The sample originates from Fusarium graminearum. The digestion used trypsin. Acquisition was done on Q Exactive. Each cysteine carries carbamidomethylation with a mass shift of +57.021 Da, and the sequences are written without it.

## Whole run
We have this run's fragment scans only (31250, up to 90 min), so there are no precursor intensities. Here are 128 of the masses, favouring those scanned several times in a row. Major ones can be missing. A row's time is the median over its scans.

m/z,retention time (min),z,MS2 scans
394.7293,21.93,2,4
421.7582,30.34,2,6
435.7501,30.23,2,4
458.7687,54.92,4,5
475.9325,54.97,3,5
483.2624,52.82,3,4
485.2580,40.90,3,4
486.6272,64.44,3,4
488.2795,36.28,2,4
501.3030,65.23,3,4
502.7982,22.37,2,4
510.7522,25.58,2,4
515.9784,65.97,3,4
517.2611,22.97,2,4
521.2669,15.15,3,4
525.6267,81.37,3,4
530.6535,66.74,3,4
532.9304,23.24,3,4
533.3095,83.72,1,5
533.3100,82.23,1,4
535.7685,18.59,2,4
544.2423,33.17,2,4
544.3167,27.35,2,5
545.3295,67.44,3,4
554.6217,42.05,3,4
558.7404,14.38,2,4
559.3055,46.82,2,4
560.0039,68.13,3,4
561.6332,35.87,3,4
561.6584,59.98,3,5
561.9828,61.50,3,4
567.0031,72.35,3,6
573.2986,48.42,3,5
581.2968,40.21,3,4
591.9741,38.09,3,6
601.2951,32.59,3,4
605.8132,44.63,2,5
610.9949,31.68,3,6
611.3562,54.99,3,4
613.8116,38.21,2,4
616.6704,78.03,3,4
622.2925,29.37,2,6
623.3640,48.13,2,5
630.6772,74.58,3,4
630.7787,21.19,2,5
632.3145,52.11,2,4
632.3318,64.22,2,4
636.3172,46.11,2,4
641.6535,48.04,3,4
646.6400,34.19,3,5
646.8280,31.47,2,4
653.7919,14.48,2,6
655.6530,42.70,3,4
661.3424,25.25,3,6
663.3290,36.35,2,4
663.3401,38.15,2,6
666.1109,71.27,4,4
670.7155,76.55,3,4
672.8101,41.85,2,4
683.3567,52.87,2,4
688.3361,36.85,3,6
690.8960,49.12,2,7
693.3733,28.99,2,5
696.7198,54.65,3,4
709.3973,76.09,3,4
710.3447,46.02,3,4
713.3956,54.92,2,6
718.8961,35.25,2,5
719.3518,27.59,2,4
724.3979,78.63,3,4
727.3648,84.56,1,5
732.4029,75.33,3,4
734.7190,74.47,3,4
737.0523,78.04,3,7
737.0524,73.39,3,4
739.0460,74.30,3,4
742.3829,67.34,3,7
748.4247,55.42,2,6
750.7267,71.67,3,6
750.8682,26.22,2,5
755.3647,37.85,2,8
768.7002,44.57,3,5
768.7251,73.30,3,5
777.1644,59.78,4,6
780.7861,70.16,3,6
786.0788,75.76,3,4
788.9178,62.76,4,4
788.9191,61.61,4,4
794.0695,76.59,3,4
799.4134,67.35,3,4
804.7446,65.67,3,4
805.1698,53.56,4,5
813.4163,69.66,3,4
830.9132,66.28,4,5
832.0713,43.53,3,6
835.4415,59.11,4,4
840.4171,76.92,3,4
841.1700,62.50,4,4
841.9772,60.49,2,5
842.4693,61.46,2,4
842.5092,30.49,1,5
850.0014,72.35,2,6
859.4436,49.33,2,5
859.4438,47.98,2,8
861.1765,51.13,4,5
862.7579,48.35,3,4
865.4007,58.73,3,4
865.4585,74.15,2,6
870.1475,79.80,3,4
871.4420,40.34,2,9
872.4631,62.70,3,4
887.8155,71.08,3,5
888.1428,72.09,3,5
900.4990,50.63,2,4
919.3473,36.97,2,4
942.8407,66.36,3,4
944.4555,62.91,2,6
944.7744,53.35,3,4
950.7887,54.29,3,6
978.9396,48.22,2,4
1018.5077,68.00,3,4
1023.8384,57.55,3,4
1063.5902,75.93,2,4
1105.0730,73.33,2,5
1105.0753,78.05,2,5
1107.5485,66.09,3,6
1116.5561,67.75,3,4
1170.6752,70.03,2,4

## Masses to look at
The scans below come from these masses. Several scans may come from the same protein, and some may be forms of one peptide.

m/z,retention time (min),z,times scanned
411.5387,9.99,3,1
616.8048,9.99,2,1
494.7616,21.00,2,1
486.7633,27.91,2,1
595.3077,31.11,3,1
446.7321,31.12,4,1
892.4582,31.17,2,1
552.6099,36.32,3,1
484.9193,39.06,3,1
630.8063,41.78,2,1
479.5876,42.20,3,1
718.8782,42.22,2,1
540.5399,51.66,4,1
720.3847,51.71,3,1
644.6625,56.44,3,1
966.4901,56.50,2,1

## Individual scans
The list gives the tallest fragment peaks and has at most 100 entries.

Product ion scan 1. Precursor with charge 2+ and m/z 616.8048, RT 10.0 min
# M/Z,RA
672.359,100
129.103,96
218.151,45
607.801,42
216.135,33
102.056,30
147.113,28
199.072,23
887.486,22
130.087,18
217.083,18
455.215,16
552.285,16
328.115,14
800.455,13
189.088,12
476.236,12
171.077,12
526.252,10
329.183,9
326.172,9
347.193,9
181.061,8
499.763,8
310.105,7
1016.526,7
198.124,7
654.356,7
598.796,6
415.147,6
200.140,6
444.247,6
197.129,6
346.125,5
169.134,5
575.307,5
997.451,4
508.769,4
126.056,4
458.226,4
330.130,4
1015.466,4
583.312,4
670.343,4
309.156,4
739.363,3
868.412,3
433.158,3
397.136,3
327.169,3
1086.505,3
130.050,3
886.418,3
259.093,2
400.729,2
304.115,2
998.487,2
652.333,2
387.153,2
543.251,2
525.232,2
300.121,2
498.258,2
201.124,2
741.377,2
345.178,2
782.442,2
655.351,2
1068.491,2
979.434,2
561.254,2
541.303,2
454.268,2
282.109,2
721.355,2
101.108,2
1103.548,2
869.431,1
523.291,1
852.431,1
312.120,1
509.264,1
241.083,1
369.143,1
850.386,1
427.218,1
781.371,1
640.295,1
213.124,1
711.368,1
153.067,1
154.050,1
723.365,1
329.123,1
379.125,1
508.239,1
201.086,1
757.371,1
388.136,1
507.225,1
Ranked matches:
* ESESKPVEEAK, probability 99%
Source protein: GrpE protein homolog (FG00305.1, I1R9Y8, Gibberella zeae)
Peaks accounted for: imm(K) 101.108; a1 102.056; y1-H2O 129.103; y1-NH3 130.087; y1 147.113; internal-PV-CO 169.134; a2 189.088; internal-PV 197.129; internal-SK-H2O 198.124; b2-H2O 199.072; y2-H2O 200.140; internal-EA 201.086; y2-NH3 201.124; internal-SK 216.135; b2 217.083; y2 218.151; internal-EE-H2O 241.083; internal-EE 259.093; internal-SES 304.115; internal-EEA-H2O 312.120; internal-PVE 326.172; internal-ESK-H2O 327.169; b3-H2O 328.115; y3-H2O 329.183; internal-EEA 330.130; internal-ESK 345.178; b3 346.125; y3 347.193; y7++ 400.729; b4-H2O 415.147; b4 433.158; y8++ 444.247; internal-KPVE 454.268; internal-PVEE 455.215; y4-H2O 458.226; y4 476.236; y9-H2O++ 499.763; b9++ 508.239; y9++ 508.769; internal-PVEEA 526.252; y10++ 552.285; b5 561.254; y5 575.307; precursor-H2O++ 607.801; b6-H2O 640.295; y6 672.359; b7-H2O 739.363; b7 757.371; y7-H2O 782.442; y7 800.455; b8-H2O 868.412; b8 886.418; y8 887.486; b9-H2O 997.451; b9 1015.466; y9 1016.526; b10-H2O 1068.491; b10 1086.505

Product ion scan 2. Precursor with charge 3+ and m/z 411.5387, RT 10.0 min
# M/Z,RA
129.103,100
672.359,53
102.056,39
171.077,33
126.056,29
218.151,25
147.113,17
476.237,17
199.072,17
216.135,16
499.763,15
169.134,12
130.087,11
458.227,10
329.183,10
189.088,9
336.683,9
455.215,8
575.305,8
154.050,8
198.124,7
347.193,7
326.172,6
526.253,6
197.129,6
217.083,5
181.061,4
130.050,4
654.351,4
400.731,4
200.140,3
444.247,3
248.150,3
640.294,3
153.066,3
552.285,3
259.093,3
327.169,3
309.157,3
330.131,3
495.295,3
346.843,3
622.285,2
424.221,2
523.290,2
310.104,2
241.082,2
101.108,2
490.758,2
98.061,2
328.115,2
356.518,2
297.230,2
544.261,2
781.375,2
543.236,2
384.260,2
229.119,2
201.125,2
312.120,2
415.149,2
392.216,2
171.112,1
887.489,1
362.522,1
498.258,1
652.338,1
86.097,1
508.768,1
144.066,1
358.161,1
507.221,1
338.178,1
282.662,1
Same neutral mass as scan 1, at another charge and at about the same time. Recurring here: that scan's y4, y5, y6, y7++, y8, y8++, y9++ and y10++.
Ranked matches:
* ESESKPVEEAK, probability 99%
Source protein: GrpE protein homolog (FG00305.1, I1R9Y8, Gibberella zeae)
Peaks accounted for: imm(K) 101.108; a1 102.056; y1-H2O 129.103; y1-NH3 130.087; y1 147.113; internal-PV-CO 169.134; a2 189.088; internal-PV 197.129; internal-SK-H2O 198.124; b2-H2O 199.072; y2-H2O 200.140; y2-NH3 201.125; internal-SK 216.135; b2 217.083; y2 218.151; internal-VE 229.119; internal-EE-H2O 241.082; internal-EE 259.093; internal-EEA-H2O 312.120; internal-PVE 326.172; b3-H2O 328.115; y3-H2O 329.183; internal-EEA 330.131; y6++ 336.683; y3 347.193; internal-VEE 358.161; y7-NH3++ 392.216; y7++ 400.731; b4-H2O 415.149; y8++ 444.247; internal-PVEE 455.215; y4-H2O 458.227; y4 476.237; y9-H2O++ 499.763; y9++ 508.768; internal-PVEEA 526.253; y10++ 552.285; y5 575.305; b6-H2O 640.294; y6-H2O 654.351; y6 672.359; y8 887.489

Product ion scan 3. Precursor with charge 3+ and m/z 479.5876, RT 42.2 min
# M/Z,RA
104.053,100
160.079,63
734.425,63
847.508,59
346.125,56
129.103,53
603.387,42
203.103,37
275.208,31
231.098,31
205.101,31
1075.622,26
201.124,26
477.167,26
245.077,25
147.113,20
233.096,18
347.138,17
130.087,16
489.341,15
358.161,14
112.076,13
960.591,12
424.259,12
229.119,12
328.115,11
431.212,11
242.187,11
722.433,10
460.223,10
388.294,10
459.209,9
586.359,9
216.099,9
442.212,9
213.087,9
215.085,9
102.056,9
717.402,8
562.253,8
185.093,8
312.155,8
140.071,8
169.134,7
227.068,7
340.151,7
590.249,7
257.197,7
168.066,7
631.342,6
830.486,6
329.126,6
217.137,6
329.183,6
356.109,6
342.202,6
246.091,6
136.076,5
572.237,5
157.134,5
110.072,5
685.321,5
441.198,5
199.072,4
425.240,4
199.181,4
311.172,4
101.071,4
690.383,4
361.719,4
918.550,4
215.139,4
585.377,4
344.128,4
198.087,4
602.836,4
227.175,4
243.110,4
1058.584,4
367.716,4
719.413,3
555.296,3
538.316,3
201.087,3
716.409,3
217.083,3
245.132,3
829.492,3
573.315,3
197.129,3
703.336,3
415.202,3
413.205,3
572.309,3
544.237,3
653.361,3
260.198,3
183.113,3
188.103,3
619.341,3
Ranked matches:
* MTEDILMNTLKK, probability 99%
Source protein: GrpE protein homolog (FG00305.1, I1R9Y8, Gibberella zeae)
Peaks accounted for: imm(E) 102.056; imm(M) 104.053; y1-H2O 129.103; y1-NH3 130.087; y1 147.113; internal-NT-CO 188.103; internal-TL-H2O 197.129; internal-NT-H2O 198.087; internal-IL-CO 199.181; internal-DI-CO 201.124; internal-TE-CO 203.103; a2 205.101; internal-TE-H2O 213.087; b2-H2O 215.085; internal-TL 215.139; internal-NT 216.099; internal-ED-CO 217.083; internal-LM-CO 217.137; internal-ED-H2O 227.068; internal-IL 227.175; internal-DI 229.119; internal-TE 231.098; b2 233.096; internal-LK 242.187; internal-ED 245.077; internal-LM 245.132; internal-MN 246.091; y2-H2O 257.197; y2 275.208; internal-NTL-H2O 311.172; internal-TED-H2O 328.115; internal-MNT-H2O 329.126; internal-NTL 329.183; internal-EDI-H2O 340.151; internal-DIL 342.202; b3-H2O 344.128; internal-TED 346.125; internal-MNT 347.138; internal-EDI 358.161; y6++ 367.716; y3 388.294; y7++ 424.259; internal-TEDI 459.209; internal-LMNT 460.223; b4 477.167; y4 489.341; y9++ 538.316; a5 562.253; b5-H2O 572.237; y5-H2O 585.377; y5-NH3 586.359; b5 590.249; y10++ 602.836; y5 603.387; y11++ 653.361; b6-H2O 685.321; b6 703.336; y6-H2O 716.409; y6-NH3 717.402; y6 734.425; y7-H2O 829.492; y7-NH3 830.486; y7 847.508; y8 960.591; y9 1075.622

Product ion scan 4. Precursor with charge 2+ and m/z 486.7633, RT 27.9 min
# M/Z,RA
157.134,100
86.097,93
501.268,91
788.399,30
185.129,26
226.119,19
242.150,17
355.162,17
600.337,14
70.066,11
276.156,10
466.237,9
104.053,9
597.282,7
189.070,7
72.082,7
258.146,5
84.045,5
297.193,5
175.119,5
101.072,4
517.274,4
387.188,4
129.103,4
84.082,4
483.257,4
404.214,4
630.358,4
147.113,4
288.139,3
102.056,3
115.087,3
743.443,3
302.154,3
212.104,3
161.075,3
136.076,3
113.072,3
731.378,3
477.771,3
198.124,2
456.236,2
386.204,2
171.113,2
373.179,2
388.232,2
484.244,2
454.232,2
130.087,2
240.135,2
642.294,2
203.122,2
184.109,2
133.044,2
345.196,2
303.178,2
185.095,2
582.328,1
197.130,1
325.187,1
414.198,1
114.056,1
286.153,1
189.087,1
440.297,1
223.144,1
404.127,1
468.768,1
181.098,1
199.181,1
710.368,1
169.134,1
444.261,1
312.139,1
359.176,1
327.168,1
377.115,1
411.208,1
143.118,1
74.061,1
Ranked matches:
* ALGMVPQEK, probability 99%
Source protein: GrpE protein homolog (FG00305.1, I1R9Y8, Gibberella zeae)
Peaks accounted for: imm(P) 70.066; imm(V) 72.082; imm(E-H2O) 84.045; imm(K-NH3) 84.082; imm(L/I) 86.097; imm(Q) 101.072; imm(E) 102.056; imm(M) 104.053; y1-H2O 129.103; y1-NH3 130.087; internal-LG-CO 143.118; y1 147.113; a2 157.134; internal-GM-CO 161.075; internal-VP-CO 169.134; internal-LG 171.113; b2 185.129; internal-GM 189.070; internal-VP 197.130; internal-PQ-CO 198.124; internal-PQ 226.119; b3 242.150; y2-H2O 258.146; y2 276.156; internal-GMV 288.139; internal-LGM 302.154; internal-VPQ 325.187; internal-PQE 355.162; y3-H2O 386.204; y3-NH3 387.188; y3 404.214; internal-VPQE 454.232; y4-H2O 483.257; y4-NH3 484.244; y4 501.268; y5-H2O 582.328; y5 600.337; y6 731.378; y7 788.399

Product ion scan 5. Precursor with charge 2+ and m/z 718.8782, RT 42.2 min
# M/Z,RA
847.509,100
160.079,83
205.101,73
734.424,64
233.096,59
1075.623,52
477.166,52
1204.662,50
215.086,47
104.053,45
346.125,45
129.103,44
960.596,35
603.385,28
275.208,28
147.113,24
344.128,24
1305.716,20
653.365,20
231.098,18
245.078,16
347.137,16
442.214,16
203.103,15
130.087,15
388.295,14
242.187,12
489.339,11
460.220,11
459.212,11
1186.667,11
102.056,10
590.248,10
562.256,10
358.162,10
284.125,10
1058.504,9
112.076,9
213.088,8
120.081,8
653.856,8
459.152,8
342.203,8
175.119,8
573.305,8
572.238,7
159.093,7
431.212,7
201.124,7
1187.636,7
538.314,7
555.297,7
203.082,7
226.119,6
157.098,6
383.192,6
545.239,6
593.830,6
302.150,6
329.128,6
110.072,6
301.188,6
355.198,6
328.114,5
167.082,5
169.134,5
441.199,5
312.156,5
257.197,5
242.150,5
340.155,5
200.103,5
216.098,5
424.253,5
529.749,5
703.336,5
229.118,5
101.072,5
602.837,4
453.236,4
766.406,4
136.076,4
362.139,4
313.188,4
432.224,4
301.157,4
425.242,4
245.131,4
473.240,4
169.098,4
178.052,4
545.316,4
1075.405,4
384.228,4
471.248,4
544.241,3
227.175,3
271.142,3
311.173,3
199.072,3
The same neutral mass as scan 3, in a different charge state and at about the same time. Shared peaks include that scan's y5, y6, y7, y8, y9, y9++, y10++ and y11++.
Ranked matches:
* MTEDILMNTLKK, probability 99%
Source protein: GrpE protein homolog (FG00305.1, I1R9Y8, Gibberella zeae)
Peaks accounted for: imm(E) 102.056; imm(M) 104.053; y1-H2O 129.103; y1-NH3 130.087; y1 147.113; internal-DI-CO 201.124; internal-TE-CO 203.103; a2 205.101; internal-TE-H2O 213.088; b2-H2O 215.086; internal-NT 216.098; internal-IL 227.175; internal-DI 229.118; internal-TE 231.098; b2 233.096; internal-LK 242.187; internal-ED 245.078; internal-LM 245.131; y2-H2O 257.197; y2 275.208; internal-TED-H2O 328.114; internal-MNT-H2O 329.128; internal-DIL 342.203; b3-H2O 344.128; internal-TED 346.125; internal-MNT 347.137; internal-EDI 358.162; b3 362.139; y3 388.295; b4-H2O 459.152; internal-TEDI 459.212; internal-EDIL 471.248; b4 477.166; y4 489.339; y9++ 538.314; a5 562.256; b5-H2O 572.238; b5 590.248; y10-H2O++ 593.830; y10++ 602.837; y5 603.385; y11++ 653.365; b6 703.336; y6 734.424; y7 847.509; y8 960.596; y9 1075.623; y10-NH3 1187.636; y10 1204.662; y11 1305.716

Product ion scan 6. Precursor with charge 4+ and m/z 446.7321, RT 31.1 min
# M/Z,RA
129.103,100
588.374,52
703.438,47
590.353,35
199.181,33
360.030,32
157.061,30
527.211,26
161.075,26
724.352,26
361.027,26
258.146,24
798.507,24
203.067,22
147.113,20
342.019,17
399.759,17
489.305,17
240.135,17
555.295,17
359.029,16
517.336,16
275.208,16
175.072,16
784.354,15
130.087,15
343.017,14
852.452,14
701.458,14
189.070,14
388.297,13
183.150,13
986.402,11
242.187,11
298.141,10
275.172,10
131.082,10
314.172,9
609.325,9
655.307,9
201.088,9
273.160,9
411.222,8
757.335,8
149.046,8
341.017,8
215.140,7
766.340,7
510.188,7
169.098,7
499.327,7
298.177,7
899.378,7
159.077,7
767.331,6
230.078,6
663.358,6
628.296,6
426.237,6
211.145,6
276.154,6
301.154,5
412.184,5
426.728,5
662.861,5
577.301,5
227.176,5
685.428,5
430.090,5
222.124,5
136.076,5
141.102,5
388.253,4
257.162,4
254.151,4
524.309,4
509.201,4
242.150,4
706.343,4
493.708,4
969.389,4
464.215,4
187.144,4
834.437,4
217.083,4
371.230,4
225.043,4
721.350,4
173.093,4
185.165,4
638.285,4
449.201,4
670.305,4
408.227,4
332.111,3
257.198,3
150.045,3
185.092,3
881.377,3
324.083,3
Ranked matches:
* SDEKPAENDPLAELKK, probability 99%
Source protein: GrpE protein homolog (FG00305.1, I1R9Y8, Gibberella zeae)
Peaks accounted for: y1-H2O 129.103; y1-NH3 130.087; y1 147.113; a2 175.072; b2 203.067; y2-H2O 257.198; y2 275.208; internal-PAE 298.141; internal-LAE 314.172; b3 332.111; internal-ELK 371.230; y3 388.297; y7++ 399.759; internal-PLAE 411.222; internal-PAEN 412.184; internal-EKPA 426.237; b9++ 493.708; y4-H2O 499.327; y4 517.336; internal-PLAEL 524.309; internal-PAEND 527.211; y5 588.374; b6 628.296; y12++ 662.861; y12++ M+1 663.358; y6 701.458; b7 757.335; y7 798.507; b9-NH3 969.389; b9 986.402

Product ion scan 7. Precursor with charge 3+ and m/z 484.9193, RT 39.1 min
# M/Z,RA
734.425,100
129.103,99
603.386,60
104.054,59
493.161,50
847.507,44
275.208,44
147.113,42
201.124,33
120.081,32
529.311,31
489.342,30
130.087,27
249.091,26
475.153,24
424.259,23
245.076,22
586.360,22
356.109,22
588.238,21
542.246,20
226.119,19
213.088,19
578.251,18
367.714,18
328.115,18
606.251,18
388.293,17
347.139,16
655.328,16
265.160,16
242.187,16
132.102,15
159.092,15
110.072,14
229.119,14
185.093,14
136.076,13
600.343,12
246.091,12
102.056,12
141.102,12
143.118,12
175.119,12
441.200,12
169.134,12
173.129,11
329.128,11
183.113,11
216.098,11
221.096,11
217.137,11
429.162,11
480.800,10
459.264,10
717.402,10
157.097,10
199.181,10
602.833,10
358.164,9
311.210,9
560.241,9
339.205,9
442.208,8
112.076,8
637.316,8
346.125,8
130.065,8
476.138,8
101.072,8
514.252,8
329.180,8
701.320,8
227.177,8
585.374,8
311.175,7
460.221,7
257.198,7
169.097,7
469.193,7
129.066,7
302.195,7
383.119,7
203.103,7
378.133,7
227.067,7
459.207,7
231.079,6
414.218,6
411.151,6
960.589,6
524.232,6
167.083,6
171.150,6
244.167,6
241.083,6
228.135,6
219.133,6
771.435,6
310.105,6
Compared with scan 5, this peptide measures about 15.99 Da heavier. Shared peaks include scan 5's y2, y3, y4, y5, y6, y7, y8 and y10++. Moved by the same mass: scan 5's b2 to 249.091, b3 to 378.133, b4 to 493.161, b5 to 606.251.
Ranked matches:
* M[Oxidation]TEDILMNTLKK, probability 99%
Source protein: GrpE protein homolog (FG00305.1, I1R9Y8, Gibberella zeae)
Peaks accounted for: imm(E) 102.056; imm(M) 104.054; y1-H2O 129.103; y1-NH3 130.087; y1 147.113; b2-CH4SO 185.093; internal-IL-CO 199.181; internal-DI-CO 201.124; internal-NT 216.098; a2 221.096; internal-ED-H2O 227.067; internal-IL 227.177; internal-DI 229.119; b2-H2O 231.079; internal-LK 242.187; internal-ED 245.076; internal-MN 246.091; b2 249.091; y2-H2O 257.198; y2 275.208; y5++ 302.195; internal-TED-H2O 328.115; internal-MNT-H2O 329.128; internal-TED 346.125; internal-MNT 347.139; internal-EDI 358.164; y6++ 367.714; b3 378.133; y3 388.293; y7++ 424.259; b4-CH4SO 429.162; internal-TEDI 459.207; internal-LMNT 460.221; b4-H2O 475.153; y8++ 480.800; y4 489.342; b4 493.161; y9-H2O++ 529.311; b5-CH4SO 542.246; a5 578.251; y5-H2O 585.374; y5-NH3 586.360; b5-H2O 588.238; y10++ 602.833; y5 603.386; b5 606.251; b6-CH4SO 655.328; b6-H2O 701.320; y6-NH3 717.402; y6 734.425; y7 847.507; y8 960.589

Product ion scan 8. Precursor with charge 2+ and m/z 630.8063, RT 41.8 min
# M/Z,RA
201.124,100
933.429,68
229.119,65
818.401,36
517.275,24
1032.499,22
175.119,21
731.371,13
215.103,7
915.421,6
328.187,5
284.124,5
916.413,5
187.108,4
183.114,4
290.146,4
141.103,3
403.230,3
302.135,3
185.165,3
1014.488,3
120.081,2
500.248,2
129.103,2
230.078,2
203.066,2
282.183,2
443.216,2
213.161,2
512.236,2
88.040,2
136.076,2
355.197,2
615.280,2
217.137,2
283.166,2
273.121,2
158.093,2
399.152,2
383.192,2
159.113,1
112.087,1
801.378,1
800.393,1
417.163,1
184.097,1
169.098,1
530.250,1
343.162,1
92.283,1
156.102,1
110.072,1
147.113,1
Ranked matches:
* DLVDSVDNLDR, probability 99%
Source protein: GrpE protein homolog (FG00305.1, I1R9Y8, Gibberella zeae)
Peaks accounted for: a1 88.040; imm(R-NH3) 112.087; y1-NH3 158.093; internal-SV-CO 159.113; internal-SV-H2O 169.098; y1 175.119; internal-LV-CO 185.165; internal-SV 187.108; a2 201.124; internal-DS 203.066; internal-LV 213.161; internal-VD 215.103; b2 229.119; internal-DN 230.078; y2-NH3 273.121; internal-VDS-H2O 284.124; y2 290.146; internal-VDS 302.135; b3 328.187; internal-DNL 343.162; y3 403.230; internal-DSVD 417.163; b4 443.216; y4-NH3 500.248; b5-H2O 512.236; y4 517.275; b5 530.250; y5-NH3 615.280; y6 731.371; y7-H2O 800.393; y7-NH3 801.378; y7 818.401; y8-H2O 915.421; y8 933.429; y9-H2O 1014.488; y9 1032.499

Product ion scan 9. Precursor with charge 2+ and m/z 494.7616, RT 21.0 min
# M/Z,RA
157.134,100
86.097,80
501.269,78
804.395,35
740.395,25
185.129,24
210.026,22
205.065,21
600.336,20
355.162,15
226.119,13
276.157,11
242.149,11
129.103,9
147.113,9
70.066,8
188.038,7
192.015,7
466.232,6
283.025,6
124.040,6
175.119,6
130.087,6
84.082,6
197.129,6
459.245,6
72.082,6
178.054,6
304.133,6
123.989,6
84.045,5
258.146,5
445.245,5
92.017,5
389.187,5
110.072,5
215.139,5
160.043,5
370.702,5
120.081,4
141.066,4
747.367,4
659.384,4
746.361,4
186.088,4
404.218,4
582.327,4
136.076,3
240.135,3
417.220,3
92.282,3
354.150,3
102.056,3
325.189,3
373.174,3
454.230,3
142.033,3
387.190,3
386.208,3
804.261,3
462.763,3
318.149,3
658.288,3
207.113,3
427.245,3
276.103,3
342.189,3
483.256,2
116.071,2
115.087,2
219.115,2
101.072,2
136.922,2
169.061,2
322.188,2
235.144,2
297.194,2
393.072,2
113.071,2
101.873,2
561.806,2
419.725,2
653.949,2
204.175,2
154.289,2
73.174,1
Against scan 4, this peptide measures about 16.00 Da heavier. The peaks in common include scan 4's b2, b3, y1, y2, y3, y4 and y5. Shifted by that mass: scan 4's y6 to 747.367, y7 to 804.395.
Ranked matches:
* ALGM[Oxidation]VPQEK, probability 99%
Source protein: GrpE protein homolog (FG00305.1, I1R9Y8, Gibberella zeae)
Peaks accounted for: imm(P) 70.066; imm(V) 72.082; imm(E-H2O) 84.045; imm(K-NH3) 84.082; imm(L/I) 86.097; imm(Q) 101.072; imm(E) 102.056; y1-H2O 129.103; y1-NH3 130.087; y1 147.113; a2 157.134; b2 185.129; internal-VP 197.129; internal-GM[Oxidation] 205.065; internal-PQ 226.119; b3 242.149; y2-H2O 258.146; y2 276.157; internal-GM[Oxidation]V 304.133; internal-LGM[Oxidation] 318.149; b4-CH4SO 325.189; internal-PQE 355.162; y3-H2O 386.208; y3-NH3 387.190; b4 389.187; y3 404.218; internal-LGM[Oxidation]V 417.220; y8-CH4SO++ 427.245; internal-VPQE 454.230; y8++ 459.245; precursor-CH4SO++ 462.763; y4-H2O 483.256; y4 501.269; y5-H2O 582.327; y5 600.336; y7-CH4SO 740.395; y6 747.367; y7 804.395

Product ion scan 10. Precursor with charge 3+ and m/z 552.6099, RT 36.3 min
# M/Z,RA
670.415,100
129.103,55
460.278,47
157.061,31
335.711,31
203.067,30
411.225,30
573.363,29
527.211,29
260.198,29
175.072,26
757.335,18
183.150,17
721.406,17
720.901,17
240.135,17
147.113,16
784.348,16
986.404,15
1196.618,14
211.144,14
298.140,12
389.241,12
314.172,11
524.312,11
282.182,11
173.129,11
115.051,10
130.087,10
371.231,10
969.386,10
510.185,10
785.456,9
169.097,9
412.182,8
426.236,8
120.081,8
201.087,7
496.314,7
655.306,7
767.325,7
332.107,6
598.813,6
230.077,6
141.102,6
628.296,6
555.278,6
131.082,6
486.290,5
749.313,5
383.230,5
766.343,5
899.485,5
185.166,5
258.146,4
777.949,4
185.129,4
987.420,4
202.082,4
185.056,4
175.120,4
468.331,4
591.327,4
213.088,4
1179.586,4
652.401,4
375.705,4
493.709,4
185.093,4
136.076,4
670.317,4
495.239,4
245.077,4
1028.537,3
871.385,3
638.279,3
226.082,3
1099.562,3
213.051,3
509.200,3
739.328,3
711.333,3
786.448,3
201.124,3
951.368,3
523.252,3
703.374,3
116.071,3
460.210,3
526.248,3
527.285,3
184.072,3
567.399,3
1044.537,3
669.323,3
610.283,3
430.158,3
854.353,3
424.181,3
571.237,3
Against scan 6, this peptide measures about 128.09 Da lighter. The peaks in common include scan 6's b2, b3, b6, b7, b9, b9++ and y1. Moved by the same mass: scan 6's y3 to 260.198 (y2 here), y4 to 389.241 (y3 here), y5 to 460.278 (y4 here), y6 to 573.363 (y5 here), y7 to 670.415 (y6 here).
Ranked matches:
* SDEKPAENDPLAELK, probability 99%
Source protein: GrpE protein homolog (FG00305.1, I1R9Y8, Gibberella zeae)
Peaks accounted for: y1-H2O 129.103; y1-NH3 130.087; internal-PA-CO 141.102; y1 147.113; internal-PA 169.097; a2 175.072; internal-PL-CO 183.150; b2-H2O 185.056; internal-DP-CO 185.093; internal-LA 185.129; internal-AE 201.087; internal-ND-CO 202.082; b2 203.067; internal-PL 211.144; internal-DP 213.088; internal-ND 230.077; internal-EK-H2O 240.135; internal-DE 245.077; internal-EK 258.146; y2 260.198; internal-PLA 282.182; internal-PAE 298.140; internal-LAE 314.172; b3 332.107; y6++ 335.711; y3-H2O 371.231; y3 389.241; internal-PLAE 411.225; internal-PAEN 412.182; internal-EKPA 426.236; internal-AEND 430.158; b4 460.210; y4 460.278; b9++ 493.709; internal-PLAEL 524.312; internal-PAEND 527.211; y5 573.363; y11++ 598.813; b6-H2O 610.283; b6 628.296; y6-H2O 652.401; y6 670.415; b7-H2O 739.328; b7 757.335; b8-NH3 854.353; b8 871.385; y8 899.485; b9-NH3 969.386; b9 986.404; y9 1028.537; y10 1099.562; y11-NH3 1179.586; y11 1196.618

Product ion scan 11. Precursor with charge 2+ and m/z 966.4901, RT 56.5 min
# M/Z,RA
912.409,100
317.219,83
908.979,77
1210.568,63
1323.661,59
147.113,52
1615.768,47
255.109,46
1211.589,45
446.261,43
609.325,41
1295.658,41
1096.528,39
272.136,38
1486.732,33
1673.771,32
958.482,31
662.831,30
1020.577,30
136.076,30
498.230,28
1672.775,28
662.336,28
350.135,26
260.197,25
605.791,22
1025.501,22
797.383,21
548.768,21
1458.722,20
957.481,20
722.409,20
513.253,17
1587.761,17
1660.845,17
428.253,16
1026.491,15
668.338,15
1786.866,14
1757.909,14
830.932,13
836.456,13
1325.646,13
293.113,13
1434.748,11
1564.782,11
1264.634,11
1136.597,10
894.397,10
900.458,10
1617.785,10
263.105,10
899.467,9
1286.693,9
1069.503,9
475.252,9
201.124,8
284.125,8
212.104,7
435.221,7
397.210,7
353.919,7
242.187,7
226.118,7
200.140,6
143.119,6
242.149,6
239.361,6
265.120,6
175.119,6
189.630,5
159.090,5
Ranked matches:
* DRPEGIEDLANLYEGLK, probability 99%
Source protein: GrpE protein homolog (FG00305.1, I1R9Y8, Gibberella zeae)
Peaks accounted for: imm(Y) 136.076; y1 147.113; y2-H2O 242.187; b2-NH3 255.109; y2 260.197; internal-YE-CO 265.120; b2 272.136; internal-PEG 284.125; internal-YE 293.113; y3 317.219; internal-YEG 350.135; internal-PEGI 397.210; y4-H2O 428.253; y4 446.261; b4 498.230; b9++ 513.253; b10++ 548.768; b11++ 605.791; y5 609.325; b12++ 662.336; b6 668.338; y6 722.409; b7 797.383; y15++ 830.932; y7 836.456; b8-H2O 894.397; y16-NH3++ 900.458; y16++ 908.979; b8 912.409; precursor-H2O++ 957.481; y9 1020.577; b9 1025.501; b10 1096.528; b11 1210.568; y11 1264.634; a12 1295.658; b12 1323.661; y13 1434.748; a13 1458.722; b13 1486.732; a14 1587.761; b14 1615.768; y15 1660.845; b15 1672.775; b15 M+1 1673.771

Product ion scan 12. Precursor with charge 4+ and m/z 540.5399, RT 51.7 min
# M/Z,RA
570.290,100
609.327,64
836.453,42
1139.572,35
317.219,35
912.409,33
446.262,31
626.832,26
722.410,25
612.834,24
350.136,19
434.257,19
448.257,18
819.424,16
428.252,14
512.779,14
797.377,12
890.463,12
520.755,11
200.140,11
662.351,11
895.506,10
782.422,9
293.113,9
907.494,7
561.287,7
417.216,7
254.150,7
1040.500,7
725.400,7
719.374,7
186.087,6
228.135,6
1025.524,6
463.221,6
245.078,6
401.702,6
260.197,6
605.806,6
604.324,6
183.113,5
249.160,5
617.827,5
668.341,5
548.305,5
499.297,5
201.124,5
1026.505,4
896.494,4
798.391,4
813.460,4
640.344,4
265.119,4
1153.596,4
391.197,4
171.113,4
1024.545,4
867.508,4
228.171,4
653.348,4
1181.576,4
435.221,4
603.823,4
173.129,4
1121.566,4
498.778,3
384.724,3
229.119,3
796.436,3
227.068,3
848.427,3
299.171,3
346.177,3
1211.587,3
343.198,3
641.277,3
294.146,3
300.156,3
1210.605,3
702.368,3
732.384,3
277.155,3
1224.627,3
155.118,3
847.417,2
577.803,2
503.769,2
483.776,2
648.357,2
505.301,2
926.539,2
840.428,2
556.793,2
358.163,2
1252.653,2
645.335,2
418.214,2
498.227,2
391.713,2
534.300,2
Compared with scan 11, this peptide measures about 227.16 Da heavier. Shared peaks include that scan's y2, y3, y4, y5, y6 and y7. Moved by the same mass: that scan's b2 to 499.297 (b4 here), b4 to 725.400 (b6 here), b6 to 895.506 (b8 here), b7 to 1024.545 (b9 here), b8 to 1139.572 (b10 here).
Ranked matches:
* VKDRPEGIEDLANLYEGLK, probability 99%
Source protein: GrpE protein homolog (FG00305.1, I1R9Y8, Gibberella zeae)
Peaks accounted for: internal-GI 171.113; internal-AN 186.087; internal-NL-CO 200.140; internal-DL-CO 201.124; internal-ED-H2O 227.068; internal-NL 228.135; b2 228.171; internal-DL 229.119; internal-ED 245.078; internal-LY-CO 249.160; y2 260.197; internal-YE-CO 265.119; internal-LY 277.155; internal-YE 293.113; b8+++ 299.171; internal-EGI 300.156; y3 317.219; b3 343.198; internal-YEG 350.136; internal-IED 358.163; internal-NLY 391.197; b7++ 391.713; y4-H2O 428.252; y4 446.262; b8++ 448.257; internal-LYEG 463.221; b4 499.297; b9-H2O++ 503.769; b9++ 512.779; b10-H2O++ 561.287; b10++ 570.290; y5 609.327; b11-H2O++ 617.827; b11++ 626.832; internal-PEGIED 641.277; b12-H2O++ 653.348; b12++ 662.351; b13++ 719.374; y6 722.410; b6 725.400; b7 782.422; y7-NH3 819.424; y7 836.453; a8 867.508; y8-NH3 890.463; b8 895.506; y8 907.494; b9 1024.545; b10-H2O 1121.566; b10 1139.572; b11 1252.653

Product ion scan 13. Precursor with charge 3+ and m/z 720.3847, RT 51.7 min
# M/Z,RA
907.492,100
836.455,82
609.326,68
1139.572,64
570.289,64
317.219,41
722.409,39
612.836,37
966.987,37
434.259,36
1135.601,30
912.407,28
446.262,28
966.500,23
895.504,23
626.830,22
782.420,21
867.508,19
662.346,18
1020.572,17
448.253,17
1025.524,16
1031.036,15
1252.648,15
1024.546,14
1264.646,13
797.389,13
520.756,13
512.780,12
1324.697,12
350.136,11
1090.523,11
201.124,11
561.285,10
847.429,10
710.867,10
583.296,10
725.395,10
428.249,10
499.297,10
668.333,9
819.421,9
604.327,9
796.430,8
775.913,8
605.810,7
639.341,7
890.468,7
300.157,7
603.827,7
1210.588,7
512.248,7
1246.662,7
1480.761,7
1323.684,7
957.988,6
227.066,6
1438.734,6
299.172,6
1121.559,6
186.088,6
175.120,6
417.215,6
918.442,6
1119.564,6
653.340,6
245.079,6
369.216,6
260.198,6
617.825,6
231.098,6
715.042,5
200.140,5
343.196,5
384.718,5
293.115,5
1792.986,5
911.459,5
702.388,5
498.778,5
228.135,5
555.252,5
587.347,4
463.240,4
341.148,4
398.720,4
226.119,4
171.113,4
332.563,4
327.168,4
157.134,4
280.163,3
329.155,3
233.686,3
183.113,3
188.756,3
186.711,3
Same neutral mass as scan 12, in a different charge state and at about the same time. Recurring here: scan 12's b12++, y2, y3, y4, y5, y6, y7 and y8.
Ranked matches:
* VKDRPEGIEDLANLYEGLK, probability 99%
Source protein: GrpE protein homolog (FG00305.1, I1R9Y8, Gibberella zeae)
Peaks accounted for: internal-GI 171.113; internal-AN 186.088; internal-NL-CO 200.140; internal-ED-H2O 227.066; internal-NL 228.135; internal-ED 245.079; y2 260.198; internal-YE 293.115; internal-LAN 299.172; internal-EGI 300.157; y3 317.219; b3 343.196; internal-YEG 350.136; y4-H2O 428.249; y4 446.262; b8++ 448.253; b4 499.297; b9++ 512.780; b10-H2O++ 561.285; b10++ 570.289; y5 609.326; b11-H2O++ 617.825; b11++ 626.830; b12-H2O++ 653.340; b12++ 662.346; b13-NH3++ 710.867; y6 722.409; b6 725.395; b14++ 775.913; b7 782.420; y7-NH3 819.421; y7 836.455; a8 867.508; y8-NH3 890.468; b8 895.504; y8 907.492; y17-NH3++ 957.988; y17++ 966.500; y9 1020.572; b9 1024.546; b10-H2O 1121.559; y10 1135.601; b10 1139.572; b11 1252.648; y11 1264.646; b12 1323.684

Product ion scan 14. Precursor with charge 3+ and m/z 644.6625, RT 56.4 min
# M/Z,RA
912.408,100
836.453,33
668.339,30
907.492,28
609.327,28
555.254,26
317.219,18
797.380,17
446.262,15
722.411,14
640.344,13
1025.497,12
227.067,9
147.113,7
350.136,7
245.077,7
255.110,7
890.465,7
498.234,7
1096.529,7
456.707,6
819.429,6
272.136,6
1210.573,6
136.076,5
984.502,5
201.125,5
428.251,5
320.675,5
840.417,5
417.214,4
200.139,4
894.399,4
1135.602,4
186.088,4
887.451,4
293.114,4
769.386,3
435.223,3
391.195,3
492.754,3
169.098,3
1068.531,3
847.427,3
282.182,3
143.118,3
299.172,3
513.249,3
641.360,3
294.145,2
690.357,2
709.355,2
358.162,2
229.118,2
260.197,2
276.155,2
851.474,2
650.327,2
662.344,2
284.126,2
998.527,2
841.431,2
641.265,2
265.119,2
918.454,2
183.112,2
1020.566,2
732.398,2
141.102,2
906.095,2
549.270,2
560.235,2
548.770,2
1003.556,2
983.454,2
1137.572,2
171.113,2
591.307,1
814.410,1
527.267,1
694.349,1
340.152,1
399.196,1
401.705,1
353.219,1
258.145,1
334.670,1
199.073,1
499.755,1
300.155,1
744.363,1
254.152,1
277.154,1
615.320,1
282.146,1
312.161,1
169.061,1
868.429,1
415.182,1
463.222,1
The same neutral mass as scan 11, in a different charge state and at about the same time. Recurring here: that scan's y1, y2, y3, y4, y5, y6, y7 and y9.
Ranked matches:
* DRPEGIEDLANLYEGLK, probability 99%
Source protein: GrpE protein homolog (FG00305.1, I1R9Y8, Gibberella zeae)
Peaks accounted for: imm(Y) 136.076; internal-GI-CO 143.118; y1 147.113; internal-GI 171.113; internal-AN 186.088; internal-DL-CO 201.125; internal-ED-H2O 227.067; internal-DL 229.118; internal-ED 245.077; b2-NH3 255.110; y2 260.197; internal-YE-CO 265.119; b2 272.136; internal-LY 277.154; internal-EGI-H2O 282.146; internal-PEG 284.126; internal-YE 293.114; internal-LAN 299.172; internal-EGI 300.155; y3 317.219; b6++ 334.670; internal-IED-H2O 340.152; internal-YEG 350.136; internal-IED 358.162; b7++ 399.196; internal-GIED 415.182; y4-H2O 428.251; y4 446.262; b8++ 456.707; internal-LYEG 463.222; b4 498.234; b9++ 513.249; b10++ 548.770; b10++ M+1 549.270; b5 555.254; y5 609.327; a6 640.344; b6-H2O 650.327; b6 668.339; y6 722.411; a7 769.386; b7 797.380; y7-NH3 819.429; y7 836.453; y8-NH3 890.465; b8-H2O 894.399; y8 907.492; b8 912.408; y9-NH3 1003.556; y9 1020.566; b9 1025.497; a10 1068.531; b10 1096.529; y10 1135.602; b11 1210.573

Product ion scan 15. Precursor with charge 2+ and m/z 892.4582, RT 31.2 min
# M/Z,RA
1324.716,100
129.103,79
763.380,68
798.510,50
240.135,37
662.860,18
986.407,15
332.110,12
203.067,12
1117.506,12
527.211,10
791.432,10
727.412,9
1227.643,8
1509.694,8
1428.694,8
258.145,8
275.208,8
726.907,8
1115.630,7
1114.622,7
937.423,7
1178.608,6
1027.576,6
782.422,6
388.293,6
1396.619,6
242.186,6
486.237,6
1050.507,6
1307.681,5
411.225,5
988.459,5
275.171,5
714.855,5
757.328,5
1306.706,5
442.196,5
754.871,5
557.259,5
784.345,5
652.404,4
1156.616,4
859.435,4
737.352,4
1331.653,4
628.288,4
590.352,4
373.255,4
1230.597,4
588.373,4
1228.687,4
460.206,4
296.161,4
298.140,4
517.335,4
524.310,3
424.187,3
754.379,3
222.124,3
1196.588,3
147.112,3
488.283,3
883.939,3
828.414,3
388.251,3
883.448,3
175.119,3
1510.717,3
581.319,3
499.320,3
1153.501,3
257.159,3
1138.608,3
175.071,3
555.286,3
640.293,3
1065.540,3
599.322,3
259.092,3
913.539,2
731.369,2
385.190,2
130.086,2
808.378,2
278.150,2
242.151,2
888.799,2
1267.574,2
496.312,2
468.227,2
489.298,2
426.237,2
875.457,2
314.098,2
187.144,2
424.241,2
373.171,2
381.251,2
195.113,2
Same neutral mass as scan 6, in a different charge state and at about the same time. Recurring here: that scan's b9, y1, y2, y3, y4, y5, y7 and y12++.
Ranked matches:
* SDEKPAENDPLAELKK, probability 99%
Source protein: GrpE protein homolog (FG00305.1, I1R9Y8, Gibberella zeae)
Peaks accounted for: y1-H2O 129.103; y1-NH3 130.086; y1 147.112; a2 175.071; b2 203.067; internal-EK-H2O 240.135; internal-LK 242.186; internal-EK 258.145; y2 275.208; internal-PAE 298.140; b3-H2O 314.098; b3 332.110; internal-DEK 373.171; y3 388.293; internal-PLAE 411.225; internal-EKPA 426.237; b4-H2O 442.196; b4 460.206; y4-H2O 499.320; y4 517.335; internal-PLAEL 524.310; internal-PAEND 527.211; b5 557.259; y5 588.373; b6 628.288; internal-PLAELK 652.404; y12++ 662.860; y13++ 726.907; y13++ M+1 727.412; b7 757.328; y14-H2O++ 782.422; y14++ 791.432; y7 798.510; precursor-H2O++ 883.448; precursor-NH3++ 883.939; y8 913.539; b9 986.407; y9 1027.576; y10-H2O 1138.608; y10 1156.616; y11 1227.643; b12 1267.574; y12-H2O 1306.706; y12-NH3 1307.681; y12 1324.716; b13 1396.619; b14 1509.694
Probable second peptide in the scan: EEPPTIEEQQDDVVR (2+), giving y1 175.119; b2 259.092; y3 373.255; y4 488.283; y6 731.369; y9 1117.506; y10 1230.597; y11 1331.653; y12 1428.694

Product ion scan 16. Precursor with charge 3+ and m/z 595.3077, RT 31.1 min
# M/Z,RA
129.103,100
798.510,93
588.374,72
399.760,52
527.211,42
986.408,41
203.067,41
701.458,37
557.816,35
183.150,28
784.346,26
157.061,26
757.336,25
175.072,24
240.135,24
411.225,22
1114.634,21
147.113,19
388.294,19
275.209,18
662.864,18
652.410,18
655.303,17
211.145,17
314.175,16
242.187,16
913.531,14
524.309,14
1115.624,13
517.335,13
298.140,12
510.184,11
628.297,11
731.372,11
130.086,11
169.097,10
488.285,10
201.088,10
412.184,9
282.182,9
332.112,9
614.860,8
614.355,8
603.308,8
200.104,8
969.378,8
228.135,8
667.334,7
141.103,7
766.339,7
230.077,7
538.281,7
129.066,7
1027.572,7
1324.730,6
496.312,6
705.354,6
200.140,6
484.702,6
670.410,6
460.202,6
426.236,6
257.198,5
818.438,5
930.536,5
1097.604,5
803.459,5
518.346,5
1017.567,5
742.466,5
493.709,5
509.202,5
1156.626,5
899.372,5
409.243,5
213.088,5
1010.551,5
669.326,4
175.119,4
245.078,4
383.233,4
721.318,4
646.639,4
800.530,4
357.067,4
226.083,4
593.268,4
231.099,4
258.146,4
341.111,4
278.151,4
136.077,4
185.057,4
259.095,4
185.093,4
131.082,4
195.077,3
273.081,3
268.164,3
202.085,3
Same neutral mass as scan 15, at another charge and at about the same time. Shared peaks include scan 15's y4, y5, y7, y8, y9, y10, y12 and y12++.
Ranked matches:
* SDEKPAENDPLAELKK, probability 99%
Source protein: GrpE protein homolog (FG00305.1, I1R9Y8, Gibberella zeae)
Peaks accounted for: y1-H2O 129.103; y1-NH3 130.086; internal-PA-CO 141.103; y1 147.113; internal-PA 169.097; a2 175.072; internal-PL-CO 183.150; b2-H2O 185.057; internal-DP-CO 185.093; internal-AE 201.088; internal-ND-CO 202.085; b2 203.067; internal-PL 211.145; internal-DP 213.088; internal-ND 230.077; internal-EK-H2O 240.135; internal-LK 242.187; internal-DE 245.078; y2-H2O 257.198; internal-EK 258.146; y2 275.209; internal-PLA 282.182; internal-PAE 298.140; internal-LAE 314.175; b3 332.112; y3 388.294; y7++ 399.760; internal-PLAE 411.225; internal-PAEN 412.184; internal-EKPA 426.236; b4 460.202; b9-H2O++ 484.702; b9++ 493.709; y4 517.335; internal-PLAEL 524.309; internal-PAEND 527.211; y5 588.374; b6 628.297; internal-PLAELK 652.410; y12++ 662.864; y6 701.458; b7 757.336; y7 798.510; y8 913.531; b9-NH3 969.378; b9 986.408; y9-NH3 1010.551; y9 1027.572; y10 1156.626; y12 1324.730
Probable second peptide in the scan: EEPPTIEEQQDDVVR (3+), giving y1 175.119; b2 259.095; y4 488.285; y5 603.308; b6 667.334; y6 731.372

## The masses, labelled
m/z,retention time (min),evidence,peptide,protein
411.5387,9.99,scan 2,ESESKPVEEAK,GrpE protein homolog (I1R9Y8)
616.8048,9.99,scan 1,ESESKPVEEAK,GrpE protein homolog (I1R9Y8)
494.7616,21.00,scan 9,ALGM[Oxidation]VPQEK,GrpE protein homolog (I1R9Y8)
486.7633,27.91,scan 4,ALGMVPQEK,GrpE protein homolog (I1R9Y8)
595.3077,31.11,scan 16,SDEKPAENDPLAELKK,GrpE protein homolog (I1R9Y8)
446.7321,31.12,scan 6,SDEKPAENDPLAELKK,GrpE protein homolog (I1R9Y8)
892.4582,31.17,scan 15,SDEKPAENDPLAELKK,GrpE protein homolog (I1R9Y8)
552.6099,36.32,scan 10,SDEKPAENDPLAELK,GrpE protein homolog (I1R9Y8)
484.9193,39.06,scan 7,M[Oxidation]TEDILMNTLKK,GrpE protein homolog (I1R9Y8)
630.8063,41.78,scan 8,DLVDSVDNLDR,GrpE protein homolog (I1R9Y8)
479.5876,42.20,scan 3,MTEDILMNTLKK,GrpE protein homolog (I1R9Y8)
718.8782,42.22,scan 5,MTEDILMNTLKK,GrpE protein homolog (I1R9Y8)
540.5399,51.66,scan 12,VKDRPEGIEDLANLYEGLK,GrpE protein homolog (I1R9Y8)
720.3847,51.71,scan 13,VKDRPEGIEDLANLYEGLK,GrpE protein homolog (I1R9Y8)
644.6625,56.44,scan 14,DRPEGIEDLANLYEGLK,GrpE protein homolog (I1R9Y8)
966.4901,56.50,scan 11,DRPEGIEDLANLYEGLK,GrpE protein homolog (I1R9Y8)

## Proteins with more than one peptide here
- Scans 1, 2, 3, 4, 5, 6, 7, 8, 9, 10, 11, 12, 13, 14, 15 and 16: 8 peptides of GrpE protein homolog (FG00305.1, I1R9Y8, Gibberella zeae). These scans cover residues 54-64, 69-84, 132-151 and 154-184 of its 244 residues.